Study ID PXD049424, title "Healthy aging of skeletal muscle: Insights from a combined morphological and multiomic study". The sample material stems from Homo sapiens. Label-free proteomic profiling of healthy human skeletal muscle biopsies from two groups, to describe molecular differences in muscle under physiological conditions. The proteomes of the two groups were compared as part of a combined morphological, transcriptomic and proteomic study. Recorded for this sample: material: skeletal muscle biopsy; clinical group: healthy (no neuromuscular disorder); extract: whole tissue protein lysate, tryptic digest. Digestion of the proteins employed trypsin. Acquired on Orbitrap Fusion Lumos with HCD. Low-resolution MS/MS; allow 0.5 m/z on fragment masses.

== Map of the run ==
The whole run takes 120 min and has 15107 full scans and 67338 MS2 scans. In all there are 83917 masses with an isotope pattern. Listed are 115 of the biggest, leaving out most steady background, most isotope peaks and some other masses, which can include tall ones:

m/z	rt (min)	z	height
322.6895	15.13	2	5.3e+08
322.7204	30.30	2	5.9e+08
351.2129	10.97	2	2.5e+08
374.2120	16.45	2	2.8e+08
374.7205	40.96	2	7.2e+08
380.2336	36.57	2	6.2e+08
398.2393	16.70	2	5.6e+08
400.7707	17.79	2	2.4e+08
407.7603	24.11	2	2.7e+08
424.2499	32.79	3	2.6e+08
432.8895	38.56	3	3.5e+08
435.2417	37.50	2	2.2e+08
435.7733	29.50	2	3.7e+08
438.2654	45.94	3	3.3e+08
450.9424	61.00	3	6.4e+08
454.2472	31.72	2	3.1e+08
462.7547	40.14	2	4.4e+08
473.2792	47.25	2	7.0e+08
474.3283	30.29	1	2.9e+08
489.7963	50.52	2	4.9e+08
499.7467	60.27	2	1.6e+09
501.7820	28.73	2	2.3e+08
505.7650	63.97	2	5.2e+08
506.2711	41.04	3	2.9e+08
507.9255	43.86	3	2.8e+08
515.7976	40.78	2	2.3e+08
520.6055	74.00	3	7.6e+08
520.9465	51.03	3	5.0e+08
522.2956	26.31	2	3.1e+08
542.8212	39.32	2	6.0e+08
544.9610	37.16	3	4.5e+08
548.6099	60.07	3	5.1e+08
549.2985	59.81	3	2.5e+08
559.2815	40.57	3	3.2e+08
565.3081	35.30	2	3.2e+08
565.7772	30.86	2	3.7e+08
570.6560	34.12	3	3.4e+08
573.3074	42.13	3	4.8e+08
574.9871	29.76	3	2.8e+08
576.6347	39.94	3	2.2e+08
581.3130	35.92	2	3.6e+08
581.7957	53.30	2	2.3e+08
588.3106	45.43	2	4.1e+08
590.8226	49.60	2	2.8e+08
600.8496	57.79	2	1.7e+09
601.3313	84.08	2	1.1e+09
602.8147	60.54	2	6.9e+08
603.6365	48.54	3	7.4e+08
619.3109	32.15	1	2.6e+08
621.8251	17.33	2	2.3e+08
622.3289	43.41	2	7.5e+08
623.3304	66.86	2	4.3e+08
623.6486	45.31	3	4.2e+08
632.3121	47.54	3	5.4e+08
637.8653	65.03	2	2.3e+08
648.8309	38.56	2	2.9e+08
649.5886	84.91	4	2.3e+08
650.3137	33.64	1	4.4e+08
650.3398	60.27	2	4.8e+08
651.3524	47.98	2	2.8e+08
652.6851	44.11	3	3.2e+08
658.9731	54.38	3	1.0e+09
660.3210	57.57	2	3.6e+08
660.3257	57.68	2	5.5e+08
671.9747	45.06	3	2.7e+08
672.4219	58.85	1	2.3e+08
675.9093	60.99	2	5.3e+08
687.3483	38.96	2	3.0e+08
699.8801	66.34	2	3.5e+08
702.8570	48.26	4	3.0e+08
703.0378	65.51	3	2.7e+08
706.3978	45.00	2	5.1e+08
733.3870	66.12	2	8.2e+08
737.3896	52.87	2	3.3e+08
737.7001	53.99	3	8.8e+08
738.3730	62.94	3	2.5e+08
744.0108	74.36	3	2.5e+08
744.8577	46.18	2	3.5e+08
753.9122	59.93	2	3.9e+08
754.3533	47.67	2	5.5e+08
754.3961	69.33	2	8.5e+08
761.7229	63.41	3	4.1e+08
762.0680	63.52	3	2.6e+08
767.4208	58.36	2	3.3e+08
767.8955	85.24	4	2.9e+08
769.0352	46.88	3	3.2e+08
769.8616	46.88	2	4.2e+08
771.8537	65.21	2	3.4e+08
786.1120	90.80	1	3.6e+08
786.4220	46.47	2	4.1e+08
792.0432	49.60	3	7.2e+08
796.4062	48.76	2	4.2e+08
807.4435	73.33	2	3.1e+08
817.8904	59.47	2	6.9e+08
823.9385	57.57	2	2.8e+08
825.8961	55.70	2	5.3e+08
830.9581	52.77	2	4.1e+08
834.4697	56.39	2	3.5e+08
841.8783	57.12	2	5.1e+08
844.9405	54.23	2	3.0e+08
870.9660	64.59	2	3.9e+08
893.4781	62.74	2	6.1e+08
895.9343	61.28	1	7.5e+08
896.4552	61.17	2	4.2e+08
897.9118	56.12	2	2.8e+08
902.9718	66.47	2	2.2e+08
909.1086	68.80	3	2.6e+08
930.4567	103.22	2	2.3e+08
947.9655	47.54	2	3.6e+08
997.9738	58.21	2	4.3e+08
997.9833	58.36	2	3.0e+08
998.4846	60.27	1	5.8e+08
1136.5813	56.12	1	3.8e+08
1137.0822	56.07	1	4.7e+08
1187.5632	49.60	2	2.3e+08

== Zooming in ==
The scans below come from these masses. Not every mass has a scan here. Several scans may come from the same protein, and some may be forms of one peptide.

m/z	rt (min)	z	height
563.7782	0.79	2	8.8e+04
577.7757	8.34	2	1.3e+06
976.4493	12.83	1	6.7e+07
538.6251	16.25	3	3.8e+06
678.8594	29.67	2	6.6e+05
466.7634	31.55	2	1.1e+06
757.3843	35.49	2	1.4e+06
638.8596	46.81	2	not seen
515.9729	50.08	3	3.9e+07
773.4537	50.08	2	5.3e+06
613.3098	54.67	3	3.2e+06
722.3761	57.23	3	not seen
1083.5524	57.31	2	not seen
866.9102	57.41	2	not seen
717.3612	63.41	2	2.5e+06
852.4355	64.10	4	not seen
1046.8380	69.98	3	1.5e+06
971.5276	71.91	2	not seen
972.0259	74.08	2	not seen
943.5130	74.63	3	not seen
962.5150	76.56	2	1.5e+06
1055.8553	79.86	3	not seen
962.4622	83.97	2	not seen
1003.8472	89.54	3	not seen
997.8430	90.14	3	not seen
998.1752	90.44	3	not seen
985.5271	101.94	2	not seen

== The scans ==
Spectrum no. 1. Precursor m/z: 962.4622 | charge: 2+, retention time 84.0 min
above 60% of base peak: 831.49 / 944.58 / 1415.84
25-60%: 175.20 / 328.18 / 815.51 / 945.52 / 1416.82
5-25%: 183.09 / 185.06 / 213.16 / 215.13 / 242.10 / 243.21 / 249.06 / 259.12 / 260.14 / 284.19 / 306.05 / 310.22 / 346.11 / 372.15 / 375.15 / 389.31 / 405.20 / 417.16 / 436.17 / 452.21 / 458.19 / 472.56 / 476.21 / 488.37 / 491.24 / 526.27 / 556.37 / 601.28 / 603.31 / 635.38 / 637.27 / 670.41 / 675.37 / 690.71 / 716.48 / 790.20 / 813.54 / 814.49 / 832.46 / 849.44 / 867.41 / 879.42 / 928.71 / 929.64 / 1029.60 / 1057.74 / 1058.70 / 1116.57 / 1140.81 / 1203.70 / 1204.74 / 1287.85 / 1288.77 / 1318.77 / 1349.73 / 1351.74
Top hit: [+27.9949]-TESYPDSSTLVIDIAER (0.85)
From: Myosin-binding protein C, slow-type (MYBPC1, Q00872)
Ions assigned: y1 175.20 | b2 259.12 | b3-H2O 328.18 | b3 346.11 | y3 375.15 | y4 488.37 | b4-H2O 491.24 | y5 603.31 | y6 716.48 | y14++ 790.20 | y7 815.51 | a8 867.41 | y8 928.71 | y8 M+1 929.64 | y9 1029.60 | y10 1116.57 | y11 1203.70 | y12 1318.77 | y13 1415.84 | y13 M+1 1416.82

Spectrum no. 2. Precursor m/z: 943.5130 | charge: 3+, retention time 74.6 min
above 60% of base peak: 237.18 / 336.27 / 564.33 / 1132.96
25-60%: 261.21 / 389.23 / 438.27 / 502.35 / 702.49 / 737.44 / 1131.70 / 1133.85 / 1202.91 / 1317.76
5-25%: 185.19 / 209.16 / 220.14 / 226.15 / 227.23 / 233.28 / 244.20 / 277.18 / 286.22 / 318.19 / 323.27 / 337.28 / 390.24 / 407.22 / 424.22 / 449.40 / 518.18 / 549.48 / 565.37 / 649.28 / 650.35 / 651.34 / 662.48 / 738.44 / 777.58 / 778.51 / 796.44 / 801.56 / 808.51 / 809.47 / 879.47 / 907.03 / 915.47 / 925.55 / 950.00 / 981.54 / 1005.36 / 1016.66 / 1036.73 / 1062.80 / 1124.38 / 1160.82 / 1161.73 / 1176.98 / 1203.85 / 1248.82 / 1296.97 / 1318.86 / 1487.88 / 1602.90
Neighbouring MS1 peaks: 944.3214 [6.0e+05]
Top hit: unidentified

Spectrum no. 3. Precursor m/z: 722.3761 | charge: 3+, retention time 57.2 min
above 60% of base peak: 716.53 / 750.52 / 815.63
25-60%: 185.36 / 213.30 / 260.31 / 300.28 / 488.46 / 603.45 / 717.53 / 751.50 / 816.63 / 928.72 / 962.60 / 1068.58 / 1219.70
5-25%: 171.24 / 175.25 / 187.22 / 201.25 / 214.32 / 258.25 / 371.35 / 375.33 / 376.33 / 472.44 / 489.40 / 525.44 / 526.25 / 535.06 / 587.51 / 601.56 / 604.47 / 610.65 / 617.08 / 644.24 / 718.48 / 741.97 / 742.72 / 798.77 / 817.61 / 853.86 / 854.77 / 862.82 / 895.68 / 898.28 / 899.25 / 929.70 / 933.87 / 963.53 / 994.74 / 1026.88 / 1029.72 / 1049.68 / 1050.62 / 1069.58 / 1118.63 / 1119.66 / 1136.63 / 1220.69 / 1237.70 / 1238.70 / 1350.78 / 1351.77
Against scan 1, this peptide measures about 241.20 Da heavier. Recurring here: that scan's y1, y3, y4, y5, y6, y7, y8 and y9. Shifted by that mass: scan 1's b3 to 587.51 (b5 here).
Top hit: IRTESYPDSSTLVIDIAER (0.99)
From: Myosin-binding protein C, slow-type (MYBPC1, Q00872)
Ions assigned: y1 175.25 | b3 371.35 | y3 375.33 | a4 472.44 | y4 488.46 | y4 M+1 489.40 | b9++ 525.44 | b5 587.51 | y5 603.45 | y5 M+1 604.47 | b11-H2O++ 610.65 | y6 716.53 | y6 M+1 717.53 | b6 750.52 | b6 M+1 751.50 | y7 815.63 | y7 M+1 816.63 | y16++ 898.28 | y8 928.72 | y8 M+1 929.70 | b8 962.60 | b8 M+1 963.53 | y18++ 1026.88 | y9 1029.72 | b9 1049.68 | b9 M+1 1050.62 | b10-H2O 1118.63 | b10-H2O M+1 1119.66 | b10 1136.63 | b11-H2O 1219.70 | b11-H2O M+1 1220.69 | b11 1237.70 | b11 M+1 1238.70 | b12 1350.78 | b12 M+1 1351.77

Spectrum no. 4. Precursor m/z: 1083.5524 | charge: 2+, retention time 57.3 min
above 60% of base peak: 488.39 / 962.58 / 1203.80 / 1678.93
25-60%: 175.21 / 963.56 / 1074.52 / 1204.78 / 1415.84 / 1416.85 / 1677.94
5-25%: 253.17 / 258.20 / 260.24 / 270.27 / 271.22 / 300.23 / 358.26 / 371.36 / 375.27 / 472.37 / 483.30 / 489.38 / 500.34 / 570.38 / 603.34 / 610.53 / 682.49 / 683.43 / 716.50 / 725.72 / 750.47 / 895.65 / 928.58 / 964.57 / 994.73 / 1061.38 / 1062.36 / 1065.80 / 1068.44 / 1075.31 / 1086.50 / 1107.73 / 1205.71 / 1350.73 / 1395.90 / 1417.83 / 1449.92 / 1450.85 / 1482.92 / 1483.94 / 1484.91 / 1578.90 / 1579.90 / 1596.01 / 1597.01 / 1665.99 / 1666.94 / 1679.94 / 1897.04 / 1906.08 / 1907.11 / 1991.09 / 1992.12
Top hit: IRTESYPDSSTLVIDIAER via the M+1 peak (0.70)
From: Myosin-binding protein C, slow-type (MYBPC1, Q00872), if the peptide is right
Ions assigned: y1 175.21 | b2-NH3 253.17 | b2 270.27 | y3-NH3 358.26 | b3 371.36 | y3 375.27 | a4 472.37 | b4-NH3 483.30 | y4 488.39 | y4 M+1 489.38 | b4 500.34 | b5-NH3 570.38 | y5 603.34 | y6 716.50 | b6 750.47 | y8 928.58 | b8 962.58 | b8 M+1 963.56 | prec-H2O++ 1074.52 | y11 1203.80 | y11 M+1 1204.78 | b12 1350.73 | y13 1415.84 | y13 M+1 1416.85 | b13 1449.92 | y14 1578.90 | y15 1665.99 | y15 M+1 1666.94 | b15 1677.94 | b15 M+1 1678.93 | b18 1991.09

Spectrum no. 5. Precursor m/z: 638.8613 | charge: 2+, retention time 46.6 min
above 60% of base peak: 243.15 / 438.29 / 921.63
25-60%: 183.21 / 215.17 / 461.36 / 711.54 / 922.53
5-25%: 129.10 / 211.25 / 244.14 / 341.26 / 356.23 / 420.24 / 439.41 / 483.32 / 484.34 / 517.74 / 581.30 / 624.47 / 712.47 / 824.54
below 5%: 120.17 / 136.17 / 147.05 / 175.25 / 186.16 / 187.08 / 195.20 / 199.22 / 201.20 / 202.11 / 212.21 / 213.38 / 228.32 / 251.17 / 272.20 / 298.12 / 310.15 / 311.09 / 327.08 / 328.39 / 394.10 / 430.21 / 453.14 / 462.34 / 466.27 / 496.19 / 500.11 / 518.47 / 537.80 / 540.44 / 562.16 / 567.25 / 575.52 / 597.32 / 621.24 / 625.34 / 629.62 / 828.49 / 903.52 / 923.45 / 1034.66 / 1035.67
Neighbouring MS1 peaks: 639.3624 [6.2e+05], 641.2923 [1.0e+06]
Top hit: LEIPISGEPPPK (0.99)
From: Myosin-binding protein C, slow-type (MYBPC1, Q00872)
Ions assigned: a2 215.17 | b2 243.15 | y3 341.26 | b3 356.23 | y4 438.29 | y4 M+1 439.41 | y9++ 461.36 | y6 624.47 | y6 M+1 625.34 | y7 711.54 | y7 M+1 712.47 | y8 824.54 | y9-H2O 903.52 | y9 921.63 | y9 M+1 922.53 | y10 1034.66 | y10 M+1 1035.67

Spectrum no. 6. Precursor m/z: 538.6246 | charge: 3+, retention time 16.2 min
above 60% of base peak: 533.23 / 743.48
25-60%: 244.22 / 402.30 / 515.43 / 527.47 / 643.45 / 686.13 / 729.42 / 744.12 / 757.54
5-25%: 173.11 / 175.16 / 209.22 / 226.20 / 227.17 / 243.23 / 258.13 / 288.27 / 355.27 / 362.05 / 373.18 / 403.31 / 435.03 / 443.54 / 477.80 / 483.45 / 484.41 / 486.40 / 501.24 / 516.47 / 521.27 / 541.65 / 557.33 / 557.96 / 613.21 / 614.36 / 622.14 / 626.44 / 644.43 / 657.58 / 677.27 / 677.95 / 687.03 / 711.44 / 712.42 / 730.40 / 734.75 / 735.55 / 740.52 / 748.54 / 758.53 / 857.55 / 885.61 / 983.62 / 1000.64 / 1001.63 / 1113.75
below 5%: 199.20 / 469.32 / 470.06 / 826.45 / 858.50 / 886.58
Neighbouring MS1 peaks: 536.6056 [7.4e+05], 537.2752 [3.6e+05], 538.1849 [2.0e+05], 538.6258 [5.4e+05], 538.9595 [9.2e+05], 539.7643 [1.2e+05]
Top hit: KDGAEIDKNQINIR (0.99)
From: Myosin-binding protein C, slow-type (MYBPC1, Q00872)
Ions assigned: y1 175.16 | b2-H2O 226.20 | b2 244.22 | y2 288.27 | b4-NH3 355.27 | y3 402.30 | y3 M+1 403.31 | y7++ 443.54 | b9++ 486.40 | b5 or y8++ 501.24 | y4 515.43 | y4 M+1 516.47 | y9++ 557.33 | b6 614.36 | y10++ 622.14 | y5-NH3 626.44 | y5 643.45 | y5 M+1 644.43 | y11++ 657.58 | y12++ 686.13 | b7 729.42 | b7 M+1 730.40 | y6-NH3 740.52 | y13++ 743.48 | y6 757.54 | y6 M+1 758.53 | b8 857.55 | b8 M+1 858.50 | y7 885.61 | y7 M+1 886.58 | y8-NH3 983.62 | y8 1000.64 | y8 M+1 1001.63 | y9 1113.75

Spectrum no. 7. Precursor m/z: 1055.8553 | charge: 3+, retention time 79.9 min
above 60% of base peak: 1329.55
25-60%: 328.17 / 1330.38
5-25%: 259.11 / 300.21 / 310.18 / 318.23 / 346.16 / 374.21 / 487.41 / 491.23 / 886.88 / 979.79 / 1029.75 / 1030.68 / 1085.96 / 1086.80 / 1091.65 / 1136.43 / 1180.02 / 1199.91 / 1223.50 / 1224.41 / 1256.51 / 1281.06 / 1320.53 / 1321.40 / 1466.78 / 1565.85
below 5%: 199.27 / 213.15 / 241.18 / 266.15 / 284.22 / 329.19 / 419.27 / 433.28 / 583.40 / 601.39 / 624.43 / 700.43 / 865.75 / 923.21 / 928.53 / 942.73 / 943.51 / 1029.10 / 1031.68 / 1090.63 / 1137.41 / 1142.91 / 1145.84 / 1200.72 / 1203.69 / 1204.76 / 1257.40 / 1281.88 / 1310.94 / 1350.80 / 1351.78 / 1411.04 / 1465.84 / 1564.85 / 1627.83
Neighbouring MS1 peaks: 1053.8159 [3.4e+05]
Relative to scan 1, this peptide measures about 1241.63 Da heavier. Shared peaks include that scan's b2 and b3. Moved by the same mass, divided by the ion's charge: that scan's y14++ to 1411.04 (y25++ here).
Top hit: [+27.9949]-TESYPDSSTLVIDIAERDDSGVYHINLK (0.90)
From: Myosin-binding protein C, slow-type (MYBPC1, Q00872)
Ions assigned: b2-H2O 241.18 | b2 259.11 | a3 318.23 | b3-H2O 328.17 | b3 346.16 | y3 374.21 | y4 487.41 | b4-H2O 491.23 | y5 624.43 | y15++ 865.75 | y16++ 923.21 | y8 943.51 | y17++ 979.79 | y18++ 1029.10 | y19++ 1085.96 | y20++ 1136.43 | y22++ 1223.50 | y23++ 1281.06 | y24-H2O++ or y24-NH3++ 1320.53 | y24++ 1329.55 | y25++ 1411.04

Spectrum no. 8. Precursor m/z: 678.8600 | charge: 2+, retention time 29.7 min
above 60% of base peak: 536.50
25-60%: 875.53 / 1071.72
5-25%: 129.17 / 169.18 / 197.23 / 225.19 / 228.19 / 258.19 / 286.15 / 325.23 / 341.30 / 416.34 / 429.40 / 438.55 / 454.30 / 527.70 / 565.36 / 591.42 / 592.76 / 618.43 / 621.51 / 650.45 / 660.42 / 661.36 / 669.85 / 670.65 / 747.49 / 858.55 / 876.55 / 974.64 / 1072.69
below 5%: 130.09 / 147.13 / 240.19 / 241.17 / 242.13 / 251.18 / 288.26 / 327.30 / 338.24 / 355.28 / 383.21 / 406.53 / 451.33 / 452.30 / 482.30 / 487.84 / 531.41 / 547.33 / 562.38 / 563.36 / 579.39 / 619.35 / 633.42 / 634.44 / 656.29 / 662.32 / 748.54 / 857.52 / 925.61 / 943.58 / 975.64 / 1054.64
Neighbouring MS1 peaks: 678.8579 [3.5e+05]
Top hit: N[+0.9840]GLPVQESDRLK (0.99)
From: Myosin-binding protein C, slow-type (MYBPC1, Q00872)
Ions assigned: y1-H2O 129.17 | y1 147.13 | a3 258.19 | b3 286.15 | a4 355.28 | b4 383.21 | y3 416.34 | a5 454.30 | b5 482.30 | y8++ 487.84 | y4 531.41 | y9++ 536.50 | y10++ 592.76 | y5 618.43 | y5 M+1 619.35 | y11++ 621.51 | y6 747.49 | y6 M+1 748.54 | y7-H2O 857.52 | y7-NH3 858.55 | y7 875.53 | y7 M+1 876.55 | y8 974.64 | y8 M+1 975.64 | y9-NH3 1054.64 | y9 1071.72 | y9 M+1 1072.69

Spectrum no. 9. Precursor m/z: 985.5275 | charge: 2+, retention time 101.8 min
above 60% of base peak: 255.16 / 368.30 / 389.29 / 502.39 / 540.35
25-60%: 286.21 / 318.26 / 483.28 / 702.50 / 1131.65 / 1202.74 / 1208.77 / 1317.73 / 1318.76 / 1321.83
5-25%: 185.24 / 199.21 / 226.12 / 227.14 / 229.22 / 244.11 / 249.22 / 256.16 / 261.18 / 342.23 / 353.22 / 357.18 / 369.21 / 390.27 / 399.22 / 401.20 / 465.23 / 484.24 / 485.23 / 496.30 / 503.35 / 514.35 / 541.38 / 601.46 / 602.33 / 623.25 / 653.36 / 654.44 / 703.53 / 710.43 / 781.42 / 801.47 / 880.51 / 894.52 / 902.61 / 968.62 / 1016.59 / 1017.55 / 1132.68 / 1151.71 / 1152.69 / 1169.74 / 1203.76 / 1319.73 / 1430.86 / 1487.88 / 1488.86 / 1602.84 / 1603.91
Top hit: [+27.9949]-IILDGLDADNTVTVIAGNK (0.90)
From: Myosin-binding protein C, slow-type (MYBPC1, Q00872)
Ions assigned: a2 227.14 | y2-NH3 244.11 | b2 255.16 | y2 261.18 | y3 318.26 | b3 368.30 | b3 M+1 369.21 | y4 389.29 | y4 M+1 390.27 | b4 483.28 | y5 502.39 | y5 M+1 503.35 | b5 540.35 | b5 M+1 541.38 | y6 601.46 | b6 653.36 | y7 702.50 | y7 M+1 703.53 | y8 801.47 | y9 902.61 | y10 1016.59 | y10 M+1 1017.55 | y11 1131.65 | y11 M+1 1132.68 | b11-H2O 1151.71 | b11-H2O M+1 1152.69 | b11 1169.74 | y12 1202.74 | y12 M+1 1203.76 | y13 1317.73 | y13 M+1 1318.76 | y14 1430.86 | y15 1487.88 | y15 M+1 1488.86 | y16 1602.84 | y16 M+1 1603.91

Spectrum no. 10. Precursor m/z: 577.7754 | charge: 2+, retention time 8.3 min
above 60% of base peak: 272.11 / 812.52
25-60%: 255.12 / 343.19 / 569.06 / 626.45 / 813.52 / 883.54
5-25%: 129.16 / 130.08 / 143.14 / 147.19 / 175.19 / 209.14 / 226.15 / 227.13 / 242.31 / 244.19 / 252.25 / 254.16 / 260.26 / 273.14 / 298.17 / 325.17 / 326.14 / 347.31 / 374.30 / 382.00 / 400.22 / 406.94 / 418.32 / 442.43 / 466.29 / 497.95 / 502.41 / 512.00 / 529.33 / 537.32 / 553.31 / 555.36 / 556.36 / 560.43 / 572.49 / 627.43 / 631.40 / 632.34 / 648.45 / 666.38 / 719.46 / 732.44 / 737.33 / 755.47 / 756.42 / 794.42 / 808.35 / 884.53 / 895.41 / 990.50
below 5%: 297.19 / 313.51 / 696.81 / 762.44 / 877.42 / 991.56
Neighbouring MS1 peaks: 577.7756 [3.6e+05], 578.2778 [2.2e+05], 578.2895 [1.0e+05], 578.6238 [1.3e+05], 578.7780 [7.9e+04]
Top hit: [+27.9949]-NEAGEAHASIK (0.85)
From: Myosin-binding protein C, slow-type (MYBPC1, Q00872)
Ions assigned: y1-H2O 129.16 | b1 143.14 | y1 147.19 | y2-H2O 242.31 | a2 244.19 | b2-H2O 254.16 | b2-NH3 255.12 | y2 260.26 | b2 272.11 | b3-H2O 325.17 | b3 343.19 | y3 347.31 | b4 400.22 | y8++ 406.94 | y4 418.32 | y9++ 442.43 | y10-H2O++ 497.95 | b5 529.33 | y5-H2O 537.32 | y5 555.36 | y5 M+1 556.36 | prec-H2O++ 569.06 | y6 626.45 | y6 M+1 627.43 | b7-H2O 719.46 | b7 737.33 | y7 755.47 | y7 M+1 756.42 | b8 808.35 | y8 812.52 | y8 M+1 813.52 | b9-H2O 877.42 | y9 883.54 | y9 M+1 884.53 | b9 895.41 | b10-H2O 990.50

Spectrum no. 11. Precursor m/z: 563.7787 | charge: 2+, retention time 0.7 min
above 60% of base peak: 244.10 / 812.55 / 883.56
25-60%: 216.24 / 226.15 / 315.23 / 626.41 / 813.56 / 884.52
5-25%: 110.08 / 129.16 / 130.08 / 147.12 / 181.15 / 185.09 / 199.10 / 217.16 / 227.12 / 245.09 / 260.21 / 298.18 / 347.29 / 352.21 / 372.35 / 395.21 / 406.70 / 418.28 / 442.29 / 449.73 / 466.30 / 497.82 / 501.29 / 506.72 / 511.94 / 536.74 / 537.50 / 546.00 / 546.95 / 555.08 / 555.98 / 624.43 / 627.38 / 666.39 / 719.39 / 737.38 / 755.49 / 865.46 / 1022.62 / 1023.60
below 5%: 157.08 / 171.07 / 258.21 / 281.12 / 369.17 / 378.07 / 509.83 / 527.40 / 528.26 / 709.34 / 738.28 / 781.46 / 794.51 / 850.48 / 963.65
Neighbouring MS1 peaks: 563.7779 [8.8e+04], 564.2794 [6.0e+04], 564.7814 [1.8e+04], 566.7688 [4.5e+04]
Against scan 10, the neutral mass is about 27.99 Da lighter. Recurring here: scan 10's y2, y3, y4, y6, y7, y8, y9 and y9++. Shifted by that mass: that scan's b2 to 244.10, b3 to 315.23, b5 to 501.29, b7 to 709.34.
Top hit: NEAGEAHASIK (0.99)
From: Myosin-binding protein C, slow-type (MYBPC1, Q00872)
Ions assigned: immonium H 110.08 | y1-H2O 129.16 | y1 147.12 | a2 216.24 | b2-H2O 226.15 | b2 244.10 | y2 260.21 | b3-NH3 298.18 | b3 315.23 | y3 347.29 | y4 418.28 | y9++ 442.29 | y10-H2O++ 497.82 | b5 501.29 | prec-H2O++ 555.08 | y6 626.41 | y6 M+1 627.38 | b7 709.34 | y7-H2O 737.38 | y7 755.49 | y8-H2O 794.51 | y8 812.55 | y8 M+1 813.56 | b9-NH3 850.48 | y9-H2O 865.46 | y9 883.56 | y9 M+1 884.52

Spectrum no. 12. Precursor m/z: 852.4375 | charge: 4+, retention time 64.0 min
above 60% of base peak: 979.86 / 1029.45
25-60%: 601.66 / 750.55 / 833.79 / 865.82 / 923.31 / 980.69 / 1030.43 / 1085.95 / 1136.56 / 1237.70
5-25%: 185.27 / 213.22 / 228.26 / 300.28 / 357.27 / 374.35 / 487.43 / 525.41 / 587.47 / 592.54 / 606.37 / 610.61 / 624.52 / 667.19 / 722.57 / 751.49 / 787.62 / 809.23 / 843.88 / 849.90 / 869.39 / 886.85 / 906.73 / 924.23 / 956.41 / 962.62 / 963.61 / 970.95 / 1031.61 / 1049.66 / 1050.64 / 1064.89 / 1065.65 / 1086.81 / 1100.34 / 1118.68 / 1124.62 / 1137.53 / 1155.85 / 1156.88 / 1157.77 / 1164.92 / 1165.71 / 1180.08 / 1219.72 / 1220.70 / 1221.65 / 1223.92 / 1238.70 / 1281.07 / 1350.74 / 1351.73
Compared with scan 3, this peptide measures about 1241.61 Da heavier. The peaks in common include scan 3's b5, b6, b8, b9, b9++, b11 and b12.
Top hit: IRTESYPDSSTLVIDIAERDDSGVYHINLK (0.99)
From: Myosin-binding protein C, slow-type (MYBPC1, Q00872)
Ions assigned: y3-NH3 357.27 | y3 374.35 | y4 487.43 | b9++ 525.41 | b5 587.47 | y5-H2O 606.37 | y5 624.52 | b6 750.55 | b6 M+1 751.49 | y6 787.62 | y14++ 809.23 | y15++ 865.82 | y7-NH3 869.39 | y16++ 923.31 | b8 962.62 | b8 M+1 963.61 | y17++ 979.86 | y18++ 1029.45 | b9 1049.66 | b9 M+1 1050.64 | y19++ 1085.95 | b10-H2O 1118.68 | b10 or y20++ 1136.56 | y21++ or b21-H2O++ 1180.08 | b11-H2O 1219.72 | b11-H2O M+1 1220.70 | b11 1237.70 | b11 M+1 1238.70 | y23++ 1281.07 | b12 1350.74 | b12 M+1 1351.73

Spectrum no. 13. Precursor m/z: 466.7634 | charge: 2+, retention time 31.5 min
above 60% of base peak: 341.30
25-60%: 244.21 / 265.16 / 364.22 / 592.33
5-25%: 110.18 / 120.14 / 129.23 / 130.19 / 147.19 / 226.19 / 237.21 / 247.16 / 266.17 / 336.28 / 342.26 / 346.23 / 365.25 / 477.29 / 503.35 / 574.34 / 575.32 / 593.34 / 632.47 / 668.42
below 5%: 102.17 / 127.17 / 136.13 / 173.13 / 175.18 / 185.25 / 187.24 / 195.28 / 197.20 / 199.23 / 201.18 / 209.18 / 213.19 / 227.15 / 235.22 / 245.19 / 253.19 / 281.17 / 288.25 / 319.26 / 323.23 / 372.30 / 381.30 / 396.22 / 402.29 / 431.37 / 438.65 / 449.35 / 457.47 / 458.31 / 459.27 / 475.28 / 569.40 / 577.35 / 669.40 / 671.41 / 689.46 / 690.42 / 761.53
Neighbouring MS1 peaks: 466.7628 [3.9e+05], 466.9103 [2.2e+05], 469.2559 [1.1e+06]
Top hit: [+27.9949]-VHVIDPPK (0.85)
From: Myosin-binding protein C, slow-type (MYBPC1, Q00872)
Ions assigned: immonium H 110.18 | y1-H2O 129.23 | y1 147.19 | y2-H2O 226.19 | a2 237.21 | y2 244.21 | b2-H2O 247.16 | b2 265.16 | y3-H2O 323.23 | y3 341.30 | b3-H2O 346.23 | b3 364.22 | b3 M+1 365.25 | a4 449.35 | b4 477.29 | y5 569.40 | b5-H2O 574.34 | b5-H2O M+1 575.32 | b5 592.33 | b5 M+1 593.34 | y6 668.42 | b6-H2O 671.41 | b6 689.46

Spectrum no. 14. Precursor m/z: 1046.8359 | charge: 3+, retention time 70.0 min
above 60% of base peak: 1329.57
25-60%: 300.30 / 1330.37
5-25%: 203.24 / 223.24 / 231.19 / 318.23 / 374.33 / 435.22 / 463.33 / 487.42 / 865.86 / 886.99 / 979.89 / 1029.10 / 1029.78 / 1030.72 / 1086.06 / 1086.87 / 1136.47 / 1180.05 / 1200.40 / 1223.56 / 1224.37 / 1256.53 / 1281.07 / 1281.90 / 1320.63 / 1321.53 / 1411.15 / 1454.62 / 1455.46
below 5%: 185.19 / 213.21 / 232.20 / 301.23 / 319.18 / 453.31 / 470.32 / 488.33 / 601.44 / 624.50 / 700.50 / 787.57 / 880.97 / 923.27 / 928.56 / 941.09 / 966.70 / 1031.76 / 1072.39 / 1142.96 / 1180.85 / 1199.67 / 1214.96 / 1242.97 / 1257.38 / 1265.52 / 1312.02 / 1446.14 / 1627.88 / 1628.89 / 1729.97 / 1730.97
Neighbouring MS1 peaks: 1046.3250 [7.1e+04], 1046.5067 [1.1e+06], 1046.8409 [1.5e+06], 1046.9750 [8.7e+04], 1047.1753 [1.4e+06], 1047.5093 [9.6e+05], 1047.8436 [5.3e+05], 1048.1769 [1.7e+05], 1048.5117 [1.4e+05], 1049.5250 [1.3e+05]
Top hit: TESYPDSSTLVIDIAER[+0.9840]DDSGVYHINLK (0.30)
From: Myosin-binding protein C, slow-type (MYBPC1, Q00872), if the peptide is right
Ions assigned: a2 203.24 | b2-H2O 213.21 | b2 231.19 | b3-H2O 300.30 | b3 318.23 | y3 374.33 | a4 453.31 | y4-NH3 470.32 | y4 487.42 | y5 624.50 | y6 787.57 | y24+++ 886.99 | y18++ 1029.78 | y19++ 1086.06 | y22++ 1223.56 | y23++ 1281.07 | y24-H2O++ 1320.63 | y24++ 1329.57 | y26++ 1454.62

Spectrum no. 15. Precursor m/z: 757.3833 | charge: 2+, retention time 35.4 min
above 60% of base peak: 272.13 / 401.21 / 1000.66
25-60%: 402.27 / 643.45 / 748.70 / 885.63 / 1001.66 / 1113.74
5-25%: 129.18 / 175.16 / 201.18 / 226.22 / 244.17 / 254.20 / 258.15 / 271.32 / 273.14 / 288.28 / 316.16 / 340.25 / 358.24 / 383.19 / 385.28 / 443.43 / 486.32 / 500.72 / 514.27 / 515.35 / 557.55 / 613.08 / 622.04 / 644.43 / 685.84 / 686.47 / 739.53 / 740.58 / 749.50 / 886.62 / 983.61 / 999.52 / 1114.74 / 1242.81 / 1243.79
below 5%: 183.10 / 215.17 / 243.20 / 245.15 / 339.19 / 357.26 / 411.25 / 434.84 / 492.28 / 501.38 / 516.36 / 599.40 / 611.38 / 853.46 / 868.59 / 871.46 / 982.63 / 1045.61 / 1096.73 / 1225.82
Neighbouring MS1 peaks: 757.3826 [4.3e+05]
Relative to scan 6, the neutral mass is about 100.10 Da lighter. The peaks in common include that scan's y5, y7, y7++, y8, y9, y9++, y10++ and y12++. Shifted by that mass: that scan's b6 to 514.27 (b5 here).
Top hit: [+27.9949]-DGAEIDKNQINIR (0.90)
From: Myosin-binding protein C, slow-type (MYBPC1, Q00872)
Ions assigned: y1 175.16 | b2-H2O 183.10 | b2 201.18 | a3 244.17 | b3-H2O 254.20 | y2-NH3 271.32 | b3 272.13 | y2 288.28 | b4-H2O 383.19 | y3-NH3 385.28 | b4 401.21 | y3 402.27 | y7++ 443.43 | a5 486.32 | y8++ or b9++ 500.72 | b5 514.27 | y4 515.35 | y4 M+1 516.36 | y9++ 557.55 | b6-H2O 611.38 | y10-H2O++ 613.08 | y10++ 622.04 | y5 643.45 | y5 M+1 644.43 | y12++ 685.84 | prec-H2O++ 748.70 | b8-H2O 853.46 | y7-NH3 868.59 | b8 871.46 | y7 885.63 | y7 M+1 886.62 | y8-NH3 983.61 | b9 999.52 | y8 1000.66 | y8 M+1 1001.66 | y9-NH3 1096.73 | y9 1113.74 | y9 M+1 1114.74 | y10-NH3 1225.82 | y10 1242.81 | y10 M+1 1243.79

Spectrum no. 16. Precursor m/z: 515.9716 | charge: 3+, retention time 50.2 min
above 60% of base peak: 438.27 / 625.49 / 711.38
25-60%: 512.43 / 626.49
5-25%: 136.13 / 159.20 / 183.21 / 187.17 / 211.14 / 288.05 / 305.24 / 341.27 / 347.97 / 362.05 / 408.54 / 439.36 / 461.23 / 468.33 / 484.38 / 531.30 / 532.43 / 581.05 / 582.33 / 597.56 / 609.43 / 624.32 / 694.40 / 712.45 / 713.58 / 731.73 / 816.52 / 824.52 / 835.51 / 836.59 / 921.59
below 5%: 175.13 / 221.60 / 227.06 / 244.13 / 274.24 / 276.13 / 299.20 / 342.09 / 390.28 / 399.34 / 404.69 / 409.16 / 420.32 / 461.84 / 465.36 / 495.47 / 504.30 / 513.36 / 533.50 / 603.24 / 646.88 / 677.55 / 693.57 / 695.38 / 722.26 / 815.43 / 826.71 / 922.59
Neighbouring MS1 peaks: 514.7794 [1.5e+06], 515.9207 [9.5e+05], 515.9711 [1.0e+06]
Compared with scan 5, the neutral mass is about 269.18 Da heavier. Shared peaks include that scan's y3, y4, y6, y7, y8 and y9. Shifted by that mass: that scan's b2 to 512.43 (b4 here), b3 to 625.49 (b5 here).
Top hit: LRLEIPISGEPPPK (0.99)
From: Myosin-binding protein C, slow-type (MYBPC1, Q00872)
Ions assigned: y2 244.13 | y3 341.27 | b6++ 362.05 | y4-H2O 420.32 | y4 438.27 | y4 M+1 439.36 | a4 484.38 | b4 512.43 | b4 M+1 513.36 | y11++ 582.33 | y6 624.32 | b5 625.49 | b5 M+1 626.49 | y7 711.38 | y7 M+1 712.45 | y8 824.52 | b7 835.51 | b7 M+1 836.59 | y9 921.59

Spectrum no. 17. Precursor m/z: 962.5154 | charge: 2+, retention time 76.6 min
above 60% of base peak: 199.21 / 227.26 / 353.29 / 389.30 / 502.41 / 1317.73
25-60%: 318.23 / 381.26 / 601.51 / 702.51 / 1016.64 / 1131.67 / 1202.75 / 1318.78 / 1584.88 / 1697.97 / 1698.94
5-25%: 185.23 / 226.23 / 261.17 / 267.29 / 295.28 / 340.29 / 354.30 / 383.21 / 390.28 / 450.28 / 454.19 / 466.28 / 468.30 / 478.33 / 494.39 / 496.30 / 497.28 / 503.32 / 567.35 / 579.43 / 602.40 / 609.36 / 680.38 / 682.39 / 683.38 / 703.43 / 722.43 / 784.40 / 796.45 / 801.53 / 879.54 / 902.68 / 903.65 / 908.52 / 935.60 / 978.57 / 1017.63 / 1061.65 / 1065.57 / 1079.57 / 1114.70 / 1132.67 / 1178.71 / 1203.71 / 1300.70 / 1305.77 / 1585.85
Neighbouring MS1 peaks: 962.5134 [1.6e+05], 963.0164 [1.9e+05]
Against scan 9, the neutral mass is about 46.02 Da lighter. Shared peaks include scan 9's y6, y7, y8, y9, y10, y11, y12 and y13. Moved by the same mass: scan 9's b5 to 494.39.
Top hit: IILD[-18.0106]GLDADNTVTVIAGNK (0.85)
From: Myosin-binding protein C, slow-type (MYBPC1, Q00872)
Ions assigned: a2 199.21 | b2 227.26 | y2 261.17 | y3 318.23 | b3 340.29 | y4 389.30 | y4 M+1 390.28 | b5 494.39 | y5 502.41 | y5 M+1 503.32 | a6 579.43 | y6 601.51 | y6 M+1 602.40 | y7 702.51 | y7 M+1 703.43 | b7 722.43 | y8 801.53 | y9 902.68 | y9 M+1 903.65 | b9 908.52 | y10 1016.64 | y10 M+1 1017.63 | y11-NH3 1114.70 | y11 1131.67 | y11 M+1 1132.67 | y12 1202.75 | y12 M+1 1203.71 | y13-NH3 1300.70 | b13-H2O 1305.77 | y13 1317.73 | y13 M+1 1318.78 | y16 1584.88 | y16 M+1 1585.85 | y17 1697.97 | y17 M+1 1698.94

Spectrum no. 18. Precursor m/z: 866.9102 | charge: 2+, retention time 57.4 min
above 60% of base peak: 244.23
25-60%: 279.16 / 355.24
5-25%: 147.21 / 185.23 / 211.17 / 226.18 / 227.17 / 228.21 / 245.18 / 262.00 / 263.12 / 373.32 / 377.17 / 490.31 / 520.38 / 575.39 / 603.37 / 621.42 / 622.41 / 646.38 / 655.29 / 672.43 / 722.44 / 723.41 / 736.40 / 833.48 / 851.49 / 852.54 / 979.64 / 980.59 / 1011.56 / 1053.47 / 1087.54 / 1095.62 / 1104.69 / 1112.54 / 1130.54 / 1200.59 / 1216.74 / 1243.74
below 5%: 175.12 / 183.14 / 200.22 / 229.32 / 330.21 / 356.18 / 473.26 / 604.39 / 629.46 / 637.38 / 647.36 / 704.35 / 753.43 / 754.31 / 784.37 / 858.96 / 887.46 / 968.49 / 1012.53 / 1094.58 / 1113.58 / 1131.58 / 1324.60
Top hit: LNFDLC[+47.9847]KETTFEPK (0.90)
From: Myosin-binding protein C, slow-type (MYBPC1, Q00872)
Ions assigned: y1 147.21 | a2 200.22 | b2-NH3 211.17 | y2-H2O 226.18 | b2 228.21 | y2 244.23 | y3-H2O 355.24 | y3 373.32 | b4-NH3 473.26 | b4 490.31 | y4 520.38 | a5 575.39 | b5 603.37 | y5 621.42 | y6-H2O 704.35 | y6 722.44 | y6 M+1 723.41 | b6-H2O 736.40 | y12++ 753.43 | y7-H2O 833.48 | y7 851.49 | y7 M+1 852.54 | y8 979.64 | y8 M+1 980.59 | b8 1011.56 | b8 M+1 1012.53 | b9-H2O 1094.58 | b9-NH3 1095.62 | y9 1130.54 | y9 M+1 1131.58 | y10 1243.74

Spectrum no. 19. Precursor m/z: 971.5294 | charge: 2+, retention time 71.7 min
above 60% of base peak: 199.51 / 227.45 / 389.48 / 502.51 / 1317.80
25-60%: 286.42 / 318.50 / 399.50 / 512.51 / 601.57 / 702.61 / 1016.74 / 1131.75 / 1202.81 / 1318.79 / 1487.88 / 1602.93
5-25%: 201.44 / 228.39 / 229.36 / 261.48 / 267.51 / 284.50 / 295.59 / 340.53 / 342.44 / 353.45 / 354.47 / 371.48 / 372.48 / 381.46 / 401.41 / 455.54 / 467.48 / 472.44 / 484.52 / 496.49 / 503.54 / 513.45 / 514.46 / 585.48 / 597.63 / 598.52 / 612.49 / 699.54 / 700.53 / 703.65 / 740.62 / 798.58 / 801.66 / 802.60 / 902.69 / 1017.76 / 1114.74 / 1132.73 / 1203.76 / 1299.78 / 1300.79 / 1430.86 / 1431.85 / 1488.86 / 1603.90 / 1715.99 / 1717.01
Against scan 17, this peptide measures about 18.03 Da heavier. Shared peaks include that scan's y6, y7, y8, y9, y10, y11, y12 and y13. Shifted by that mass: scan 17's b5 to 512.51, b7 to 740.62, y16 to 1602.93, y17 to 1715.99.
Top hit: IILDGLDADNTVTVIAGNK (0.99)
From: Myosin-binding protein C, slow-type (MYBPC1, Q00872)
Ions assigned: a2 199.51 | b2 227.45 | y2 261.48 | y3 318.50 | b3 340.53 | y4 389.48 | b4 455.54 | a5 484.52 | y5 502.51 | y5 M+1 503.54 | b5 512.51 | b5 M+1 513.45 | a6 597.63 | y6 601.57 | y7 702.61 | y7 M+1 703.65 | b7 740.62 | y8 801.66 | y8 M+1 802.60 | y9 902.69 | y10 1016.74 | y10 M+1 1017.76 | y11-NH3 1114.74 | y11 1131.75 | y11 M+1 1132.73 | y12 1202.81 | y12 M+1 1203.76 | y13-H2O 1299.78 | y13-NH3 1300.79 | y13 1317.80 | y13 M+1 1318.79 | y14 1430.86 | y14 M+1 1431.85 | y15 1487.88 | y15 M+1 1488.86 | y16 1602.93 | y16 M+1 1603.90 | y17 1715.99 | y17 M+1 1717.01

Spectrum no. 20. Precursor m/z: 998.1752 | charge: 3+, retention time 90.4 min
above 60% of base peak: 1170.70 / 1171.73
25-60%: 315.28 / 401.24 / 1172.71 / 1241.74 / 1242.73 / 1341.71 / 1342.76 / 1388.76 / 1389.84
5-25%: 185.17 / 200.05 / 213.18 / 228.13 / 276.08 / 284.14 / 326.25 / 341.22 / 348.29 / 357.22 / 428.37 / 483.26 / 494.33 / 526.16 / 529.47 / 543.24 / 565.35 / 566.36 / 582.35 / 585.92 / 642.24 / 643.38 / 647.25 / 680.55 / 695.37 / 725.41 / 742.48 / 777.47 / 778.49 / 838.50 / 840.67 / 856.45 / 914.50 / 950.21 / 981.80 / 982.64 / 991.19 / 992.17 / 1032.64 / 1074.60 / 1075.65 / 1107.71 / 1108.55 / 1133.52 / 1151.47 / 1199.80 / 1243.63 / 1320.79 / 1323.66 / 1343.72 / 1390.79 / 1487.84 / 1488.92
Top hit: LVIANALTEDEGDYVFAPDAYN[-17.0265]VTLPAK (0.35)
From: Myosin-binding protein C, slow-type (MYBPC1, Q00872), if the peptide is right
Ions assigned: a2 185.17 | b2 213.18 | y3 315.28 | b3 326.25 | y4 428.37 | b5-NH3 494.33 | y5 529.47 | b6-NH3 565.35 | b6 582.35 | b7 or y13++ 695.37 | y7 725.41 | y10 1074.60 | y10 M+1 1075.65 | y23++ 1241.74 | y12 1242.73 | y12 M+1 1243.63 | b13-H2O 1323.66 | b13 1341.71 | b13 M+1 1342.76 | y13 1389.84

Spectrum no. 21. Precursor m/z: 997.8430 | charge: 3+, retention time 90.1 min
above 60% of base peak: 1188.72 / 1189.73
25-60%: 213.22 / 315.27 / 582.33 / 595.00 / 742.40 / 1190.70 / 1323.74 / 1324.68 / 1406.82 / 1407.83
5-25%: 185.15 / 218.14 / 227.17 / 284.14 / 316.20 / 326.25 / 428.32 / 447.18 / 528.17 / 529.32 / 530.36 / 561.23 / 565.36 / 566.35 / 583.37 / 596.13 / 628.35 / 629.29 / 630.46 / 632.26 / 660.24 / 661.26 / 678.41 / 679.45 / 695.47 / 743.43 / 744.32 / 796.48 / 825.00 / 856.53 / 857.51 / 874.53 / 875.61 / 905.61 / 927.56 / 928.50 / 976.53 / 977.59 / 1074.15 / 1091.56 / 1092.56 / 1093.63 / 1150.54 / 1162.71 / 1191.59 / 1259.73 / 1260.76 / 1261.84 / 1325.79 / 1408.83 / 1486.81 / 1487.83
Top hit: LVIANALTED[-18.0106]EGDYVFAPDAYNVTLPAK (0.35); or LVIANALTEDEGD[-18.0106]YVFAPDAYNVTLPAK (0.25); or LVIANALTEDE[-18.0106]GDYVFAPDAYNVTLPAK (0.10); or LVIANALTE[-18.0106]DEGDYVFAPDAYNVTLPAK (0.10)
From: Myosin-binding protein C, slow-type (MYBPC1, Q00872)
Ions assigned (top candidate): a2 185.15 | b2 213.22 | y2 218.14 | y3 315.27 | b3 326.25 | y4 428.32 | y5 529.32 | b6-NH3 565.36 | b6 582.33 | y11++ 595.00 | y6 628.35 | b7-NH3 678.41 | b7 695.47 | y7 742.40 | b8 796.48 | y8 905.61 | y9 976.53 | y10 1091.56 | y10 M+1 1092.56 | y11 1188.72 | y11 M+1 1189.73 | y12 1259.73 | b13 1323.74 | b13 M+1 1324.68 | y13 1406.82 | b14 1486.81 | y14-H2O 1487.83

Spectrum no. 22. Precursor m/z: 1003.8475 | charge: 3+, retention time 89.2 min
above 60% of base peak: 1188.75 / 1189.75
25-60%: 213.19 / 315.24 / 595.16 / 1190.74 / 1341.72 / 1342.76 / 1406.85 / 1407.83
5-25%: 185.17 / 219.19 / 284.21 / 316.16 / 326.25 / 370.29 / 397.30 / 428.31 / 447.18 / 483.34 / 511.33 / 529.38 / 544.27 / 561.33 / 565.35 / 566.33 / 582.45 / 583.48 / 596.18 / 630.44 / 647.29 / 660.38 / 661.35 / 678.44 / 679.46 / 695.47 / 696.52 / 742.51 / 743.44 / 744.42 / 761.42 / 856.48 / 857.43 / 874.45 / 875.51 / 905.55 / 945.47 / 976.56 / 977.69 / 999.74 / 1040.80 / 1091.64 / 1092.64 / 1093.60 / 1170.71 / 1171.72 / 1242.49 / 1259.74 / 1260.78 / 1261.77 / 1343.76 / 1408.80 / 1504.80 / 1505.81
Top hit: LVIANALTEDEGDYVFAPDAYNVTLPAK (0.99)
From: Myosin-binding protein C, slow-type (MYBPC1, Q00872)
Ions assigned: a2 185.17 | b2 213.19 | y3 315.24 | b3 326.25 | b4 397.30 | y4 428.31 | y5 529.38 | b6-NH3 565.35 | b6 582.45 | b6 M+1 583.48 | y11++ 595.16 | y12++ 630.44 | b7-NH3 678.44 | b7 695.47 | y7 742.51 | y8 905.55 | y9 976.56 | y10 1091.64 | y11-H2O 1170.71 | y11 1188.75 | y11 M+1 1189.75 | y12 1259.74 | y12 M+1 1260.78 | b13 1341.72 | y25++ 1342.76 | y13 1406.85 | y13 M+1 1407.83 | b14 1504.80 | y14 1505.81

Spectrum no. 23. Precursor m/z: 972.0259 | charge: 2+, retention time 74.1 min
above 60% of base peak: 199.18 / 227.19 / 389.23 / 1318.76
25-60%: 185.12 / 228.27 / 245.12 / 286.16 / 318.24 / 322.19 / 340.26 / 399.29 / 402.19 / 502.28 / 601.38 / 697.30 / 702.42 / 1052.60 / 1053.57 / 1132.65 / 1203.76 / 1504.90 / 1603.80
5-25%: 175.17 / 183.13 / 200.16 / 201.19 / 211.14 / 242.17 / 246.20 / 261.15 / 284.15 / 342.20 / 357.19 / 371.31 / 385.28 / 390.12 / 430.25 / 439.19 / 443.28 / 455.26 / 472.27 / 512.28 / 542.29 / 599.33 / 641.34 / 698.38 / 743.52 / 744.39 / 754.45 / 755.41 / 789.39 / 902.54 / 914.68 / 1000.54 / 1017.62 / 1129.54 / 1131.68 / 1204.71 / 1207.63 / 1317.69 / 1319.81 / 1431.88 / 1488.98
Against scan 19, the neutral mass is about 0.99 Da heavier. Shared peaks include scan 19's b5, y2, y3, y4, y5, y6, y7 and y9.
Top hit: IILDGLDADN[+0.9840]TVTVIAGNK (0.98)
From: Myosin-binding protein C, slow-type (MYBPC1, Q00872)
Ions assigned: a2 199.18 | b2 227.19 | y2 261.15 | y3 318.24 | b3-H2O 322.19 | b3 340.26 | y4-H2O 371.31 | y4 389.23 | y4 M+1 390.12 | b4 455.26 | y5 502.28 | b5 512.28 | y6 601.38 | y7 702.42 | y9 902.54 | y10-NH3 1000.54 | y10 1017.62 | y11 1132.65 | y12 1203.76 | y12 M+1 1204.71 | y13 1318.76 | y13 M+1 1319.81 | y14 1431.88 | y16 1603.80

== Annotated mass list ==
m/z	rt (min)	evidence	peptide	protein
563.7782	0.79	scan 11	NEAGEAHASIK	MYBPC1
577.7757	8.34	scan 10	[+27.9949]-NEAGEAHASIK	MYBPC1
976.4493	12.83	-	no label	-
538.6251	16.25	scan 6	KDGAEIDKNQINIR	MYBPC1
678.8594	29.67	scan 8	N[+0.9840]GLPVQESDRLK	MYBPC1
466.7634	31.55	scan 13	[+27.9949]-VHVIDPPK	MYBPC1
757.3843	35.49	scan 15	[+27.9949]-DGAEIDKNQINIR	MYBPC1
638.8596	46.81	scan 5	LEIPISGEPPPK	MYBPC1
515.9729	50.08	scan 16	LRLEIPISGEPPPK	MYBPC1
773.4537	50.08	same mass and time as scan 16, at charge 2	LRLEIPISGEPPPK	MYBPC1
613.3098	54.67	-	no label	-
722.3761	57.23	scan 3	IRTESYPDSSTLVIDIAER	MYBPC1
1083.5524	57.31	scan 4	IRTESYPDSSTLVIDIAER via the M+1 peak (uncertain)	MYBPC1, if the peptide is right
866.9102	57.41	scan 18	LNFDLC[+47.9847]KETTFEPK	MYBPC1
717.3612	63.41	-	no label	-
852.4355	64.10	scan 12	IRTESYPDSSTLVIDIAERDDSGVYHINLK	MYBPC1
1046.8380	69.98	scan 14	TESYPDSSTLVIDIAER[+0.9840]DDSGVYHINLK (only a guess)	MYBPC1, if the peptide is right
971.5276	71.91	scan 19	IILDGLDADNTVTVIAGNK	MYBPC1
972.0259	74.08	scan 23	IILDGLDADN[+0.9840]TVTVIAGNK	MYBPC1
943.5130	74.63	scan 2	no label	-
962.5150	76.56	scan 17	IILD[-18.0106]GLDADNTVTVIAGNK	MYBPC1
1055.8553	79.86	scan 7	[+27.9949]-TESYPDSSTLVIDIAERDDSGVYHINLK	MYBPC1
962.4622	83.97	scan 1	[+27.9949]-TESYPDSSTLVIDIAER	MYBPC1
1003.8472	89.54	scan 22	LVIANALTEDEGDYVFAPDAYNVTLPAK	MYBPC1
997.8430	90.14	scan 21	LVIANALTED[-18.0106]EGDYVFAPDAYNVTLPAK (site uncertain)	MYBPC1
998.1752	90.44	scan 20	LVIANALTEDEGDYVFAPDAYN[-17.0265]VTLPAK (only a guess)	MYBPC1, if the peptide is right
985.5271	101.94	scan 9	[+27.9949]-IILDGLDADNTVTVIAGNK	MYBPC1

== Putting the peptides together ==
- Scans 1, 3, 5, 6, 7, 8, 9, 10, 11, 12, 13, 15, 16, 17, 18, 19, 21, 22 and 23: 14 peptides of Myosin-binding protein C, slow-type (MYBPC1, Q00872). These scans cover residues 467-478, 488-556, 573-613, 669-682 and 875-888 of its 1141 residues. Scans 4, 14 and 20 may belong here too.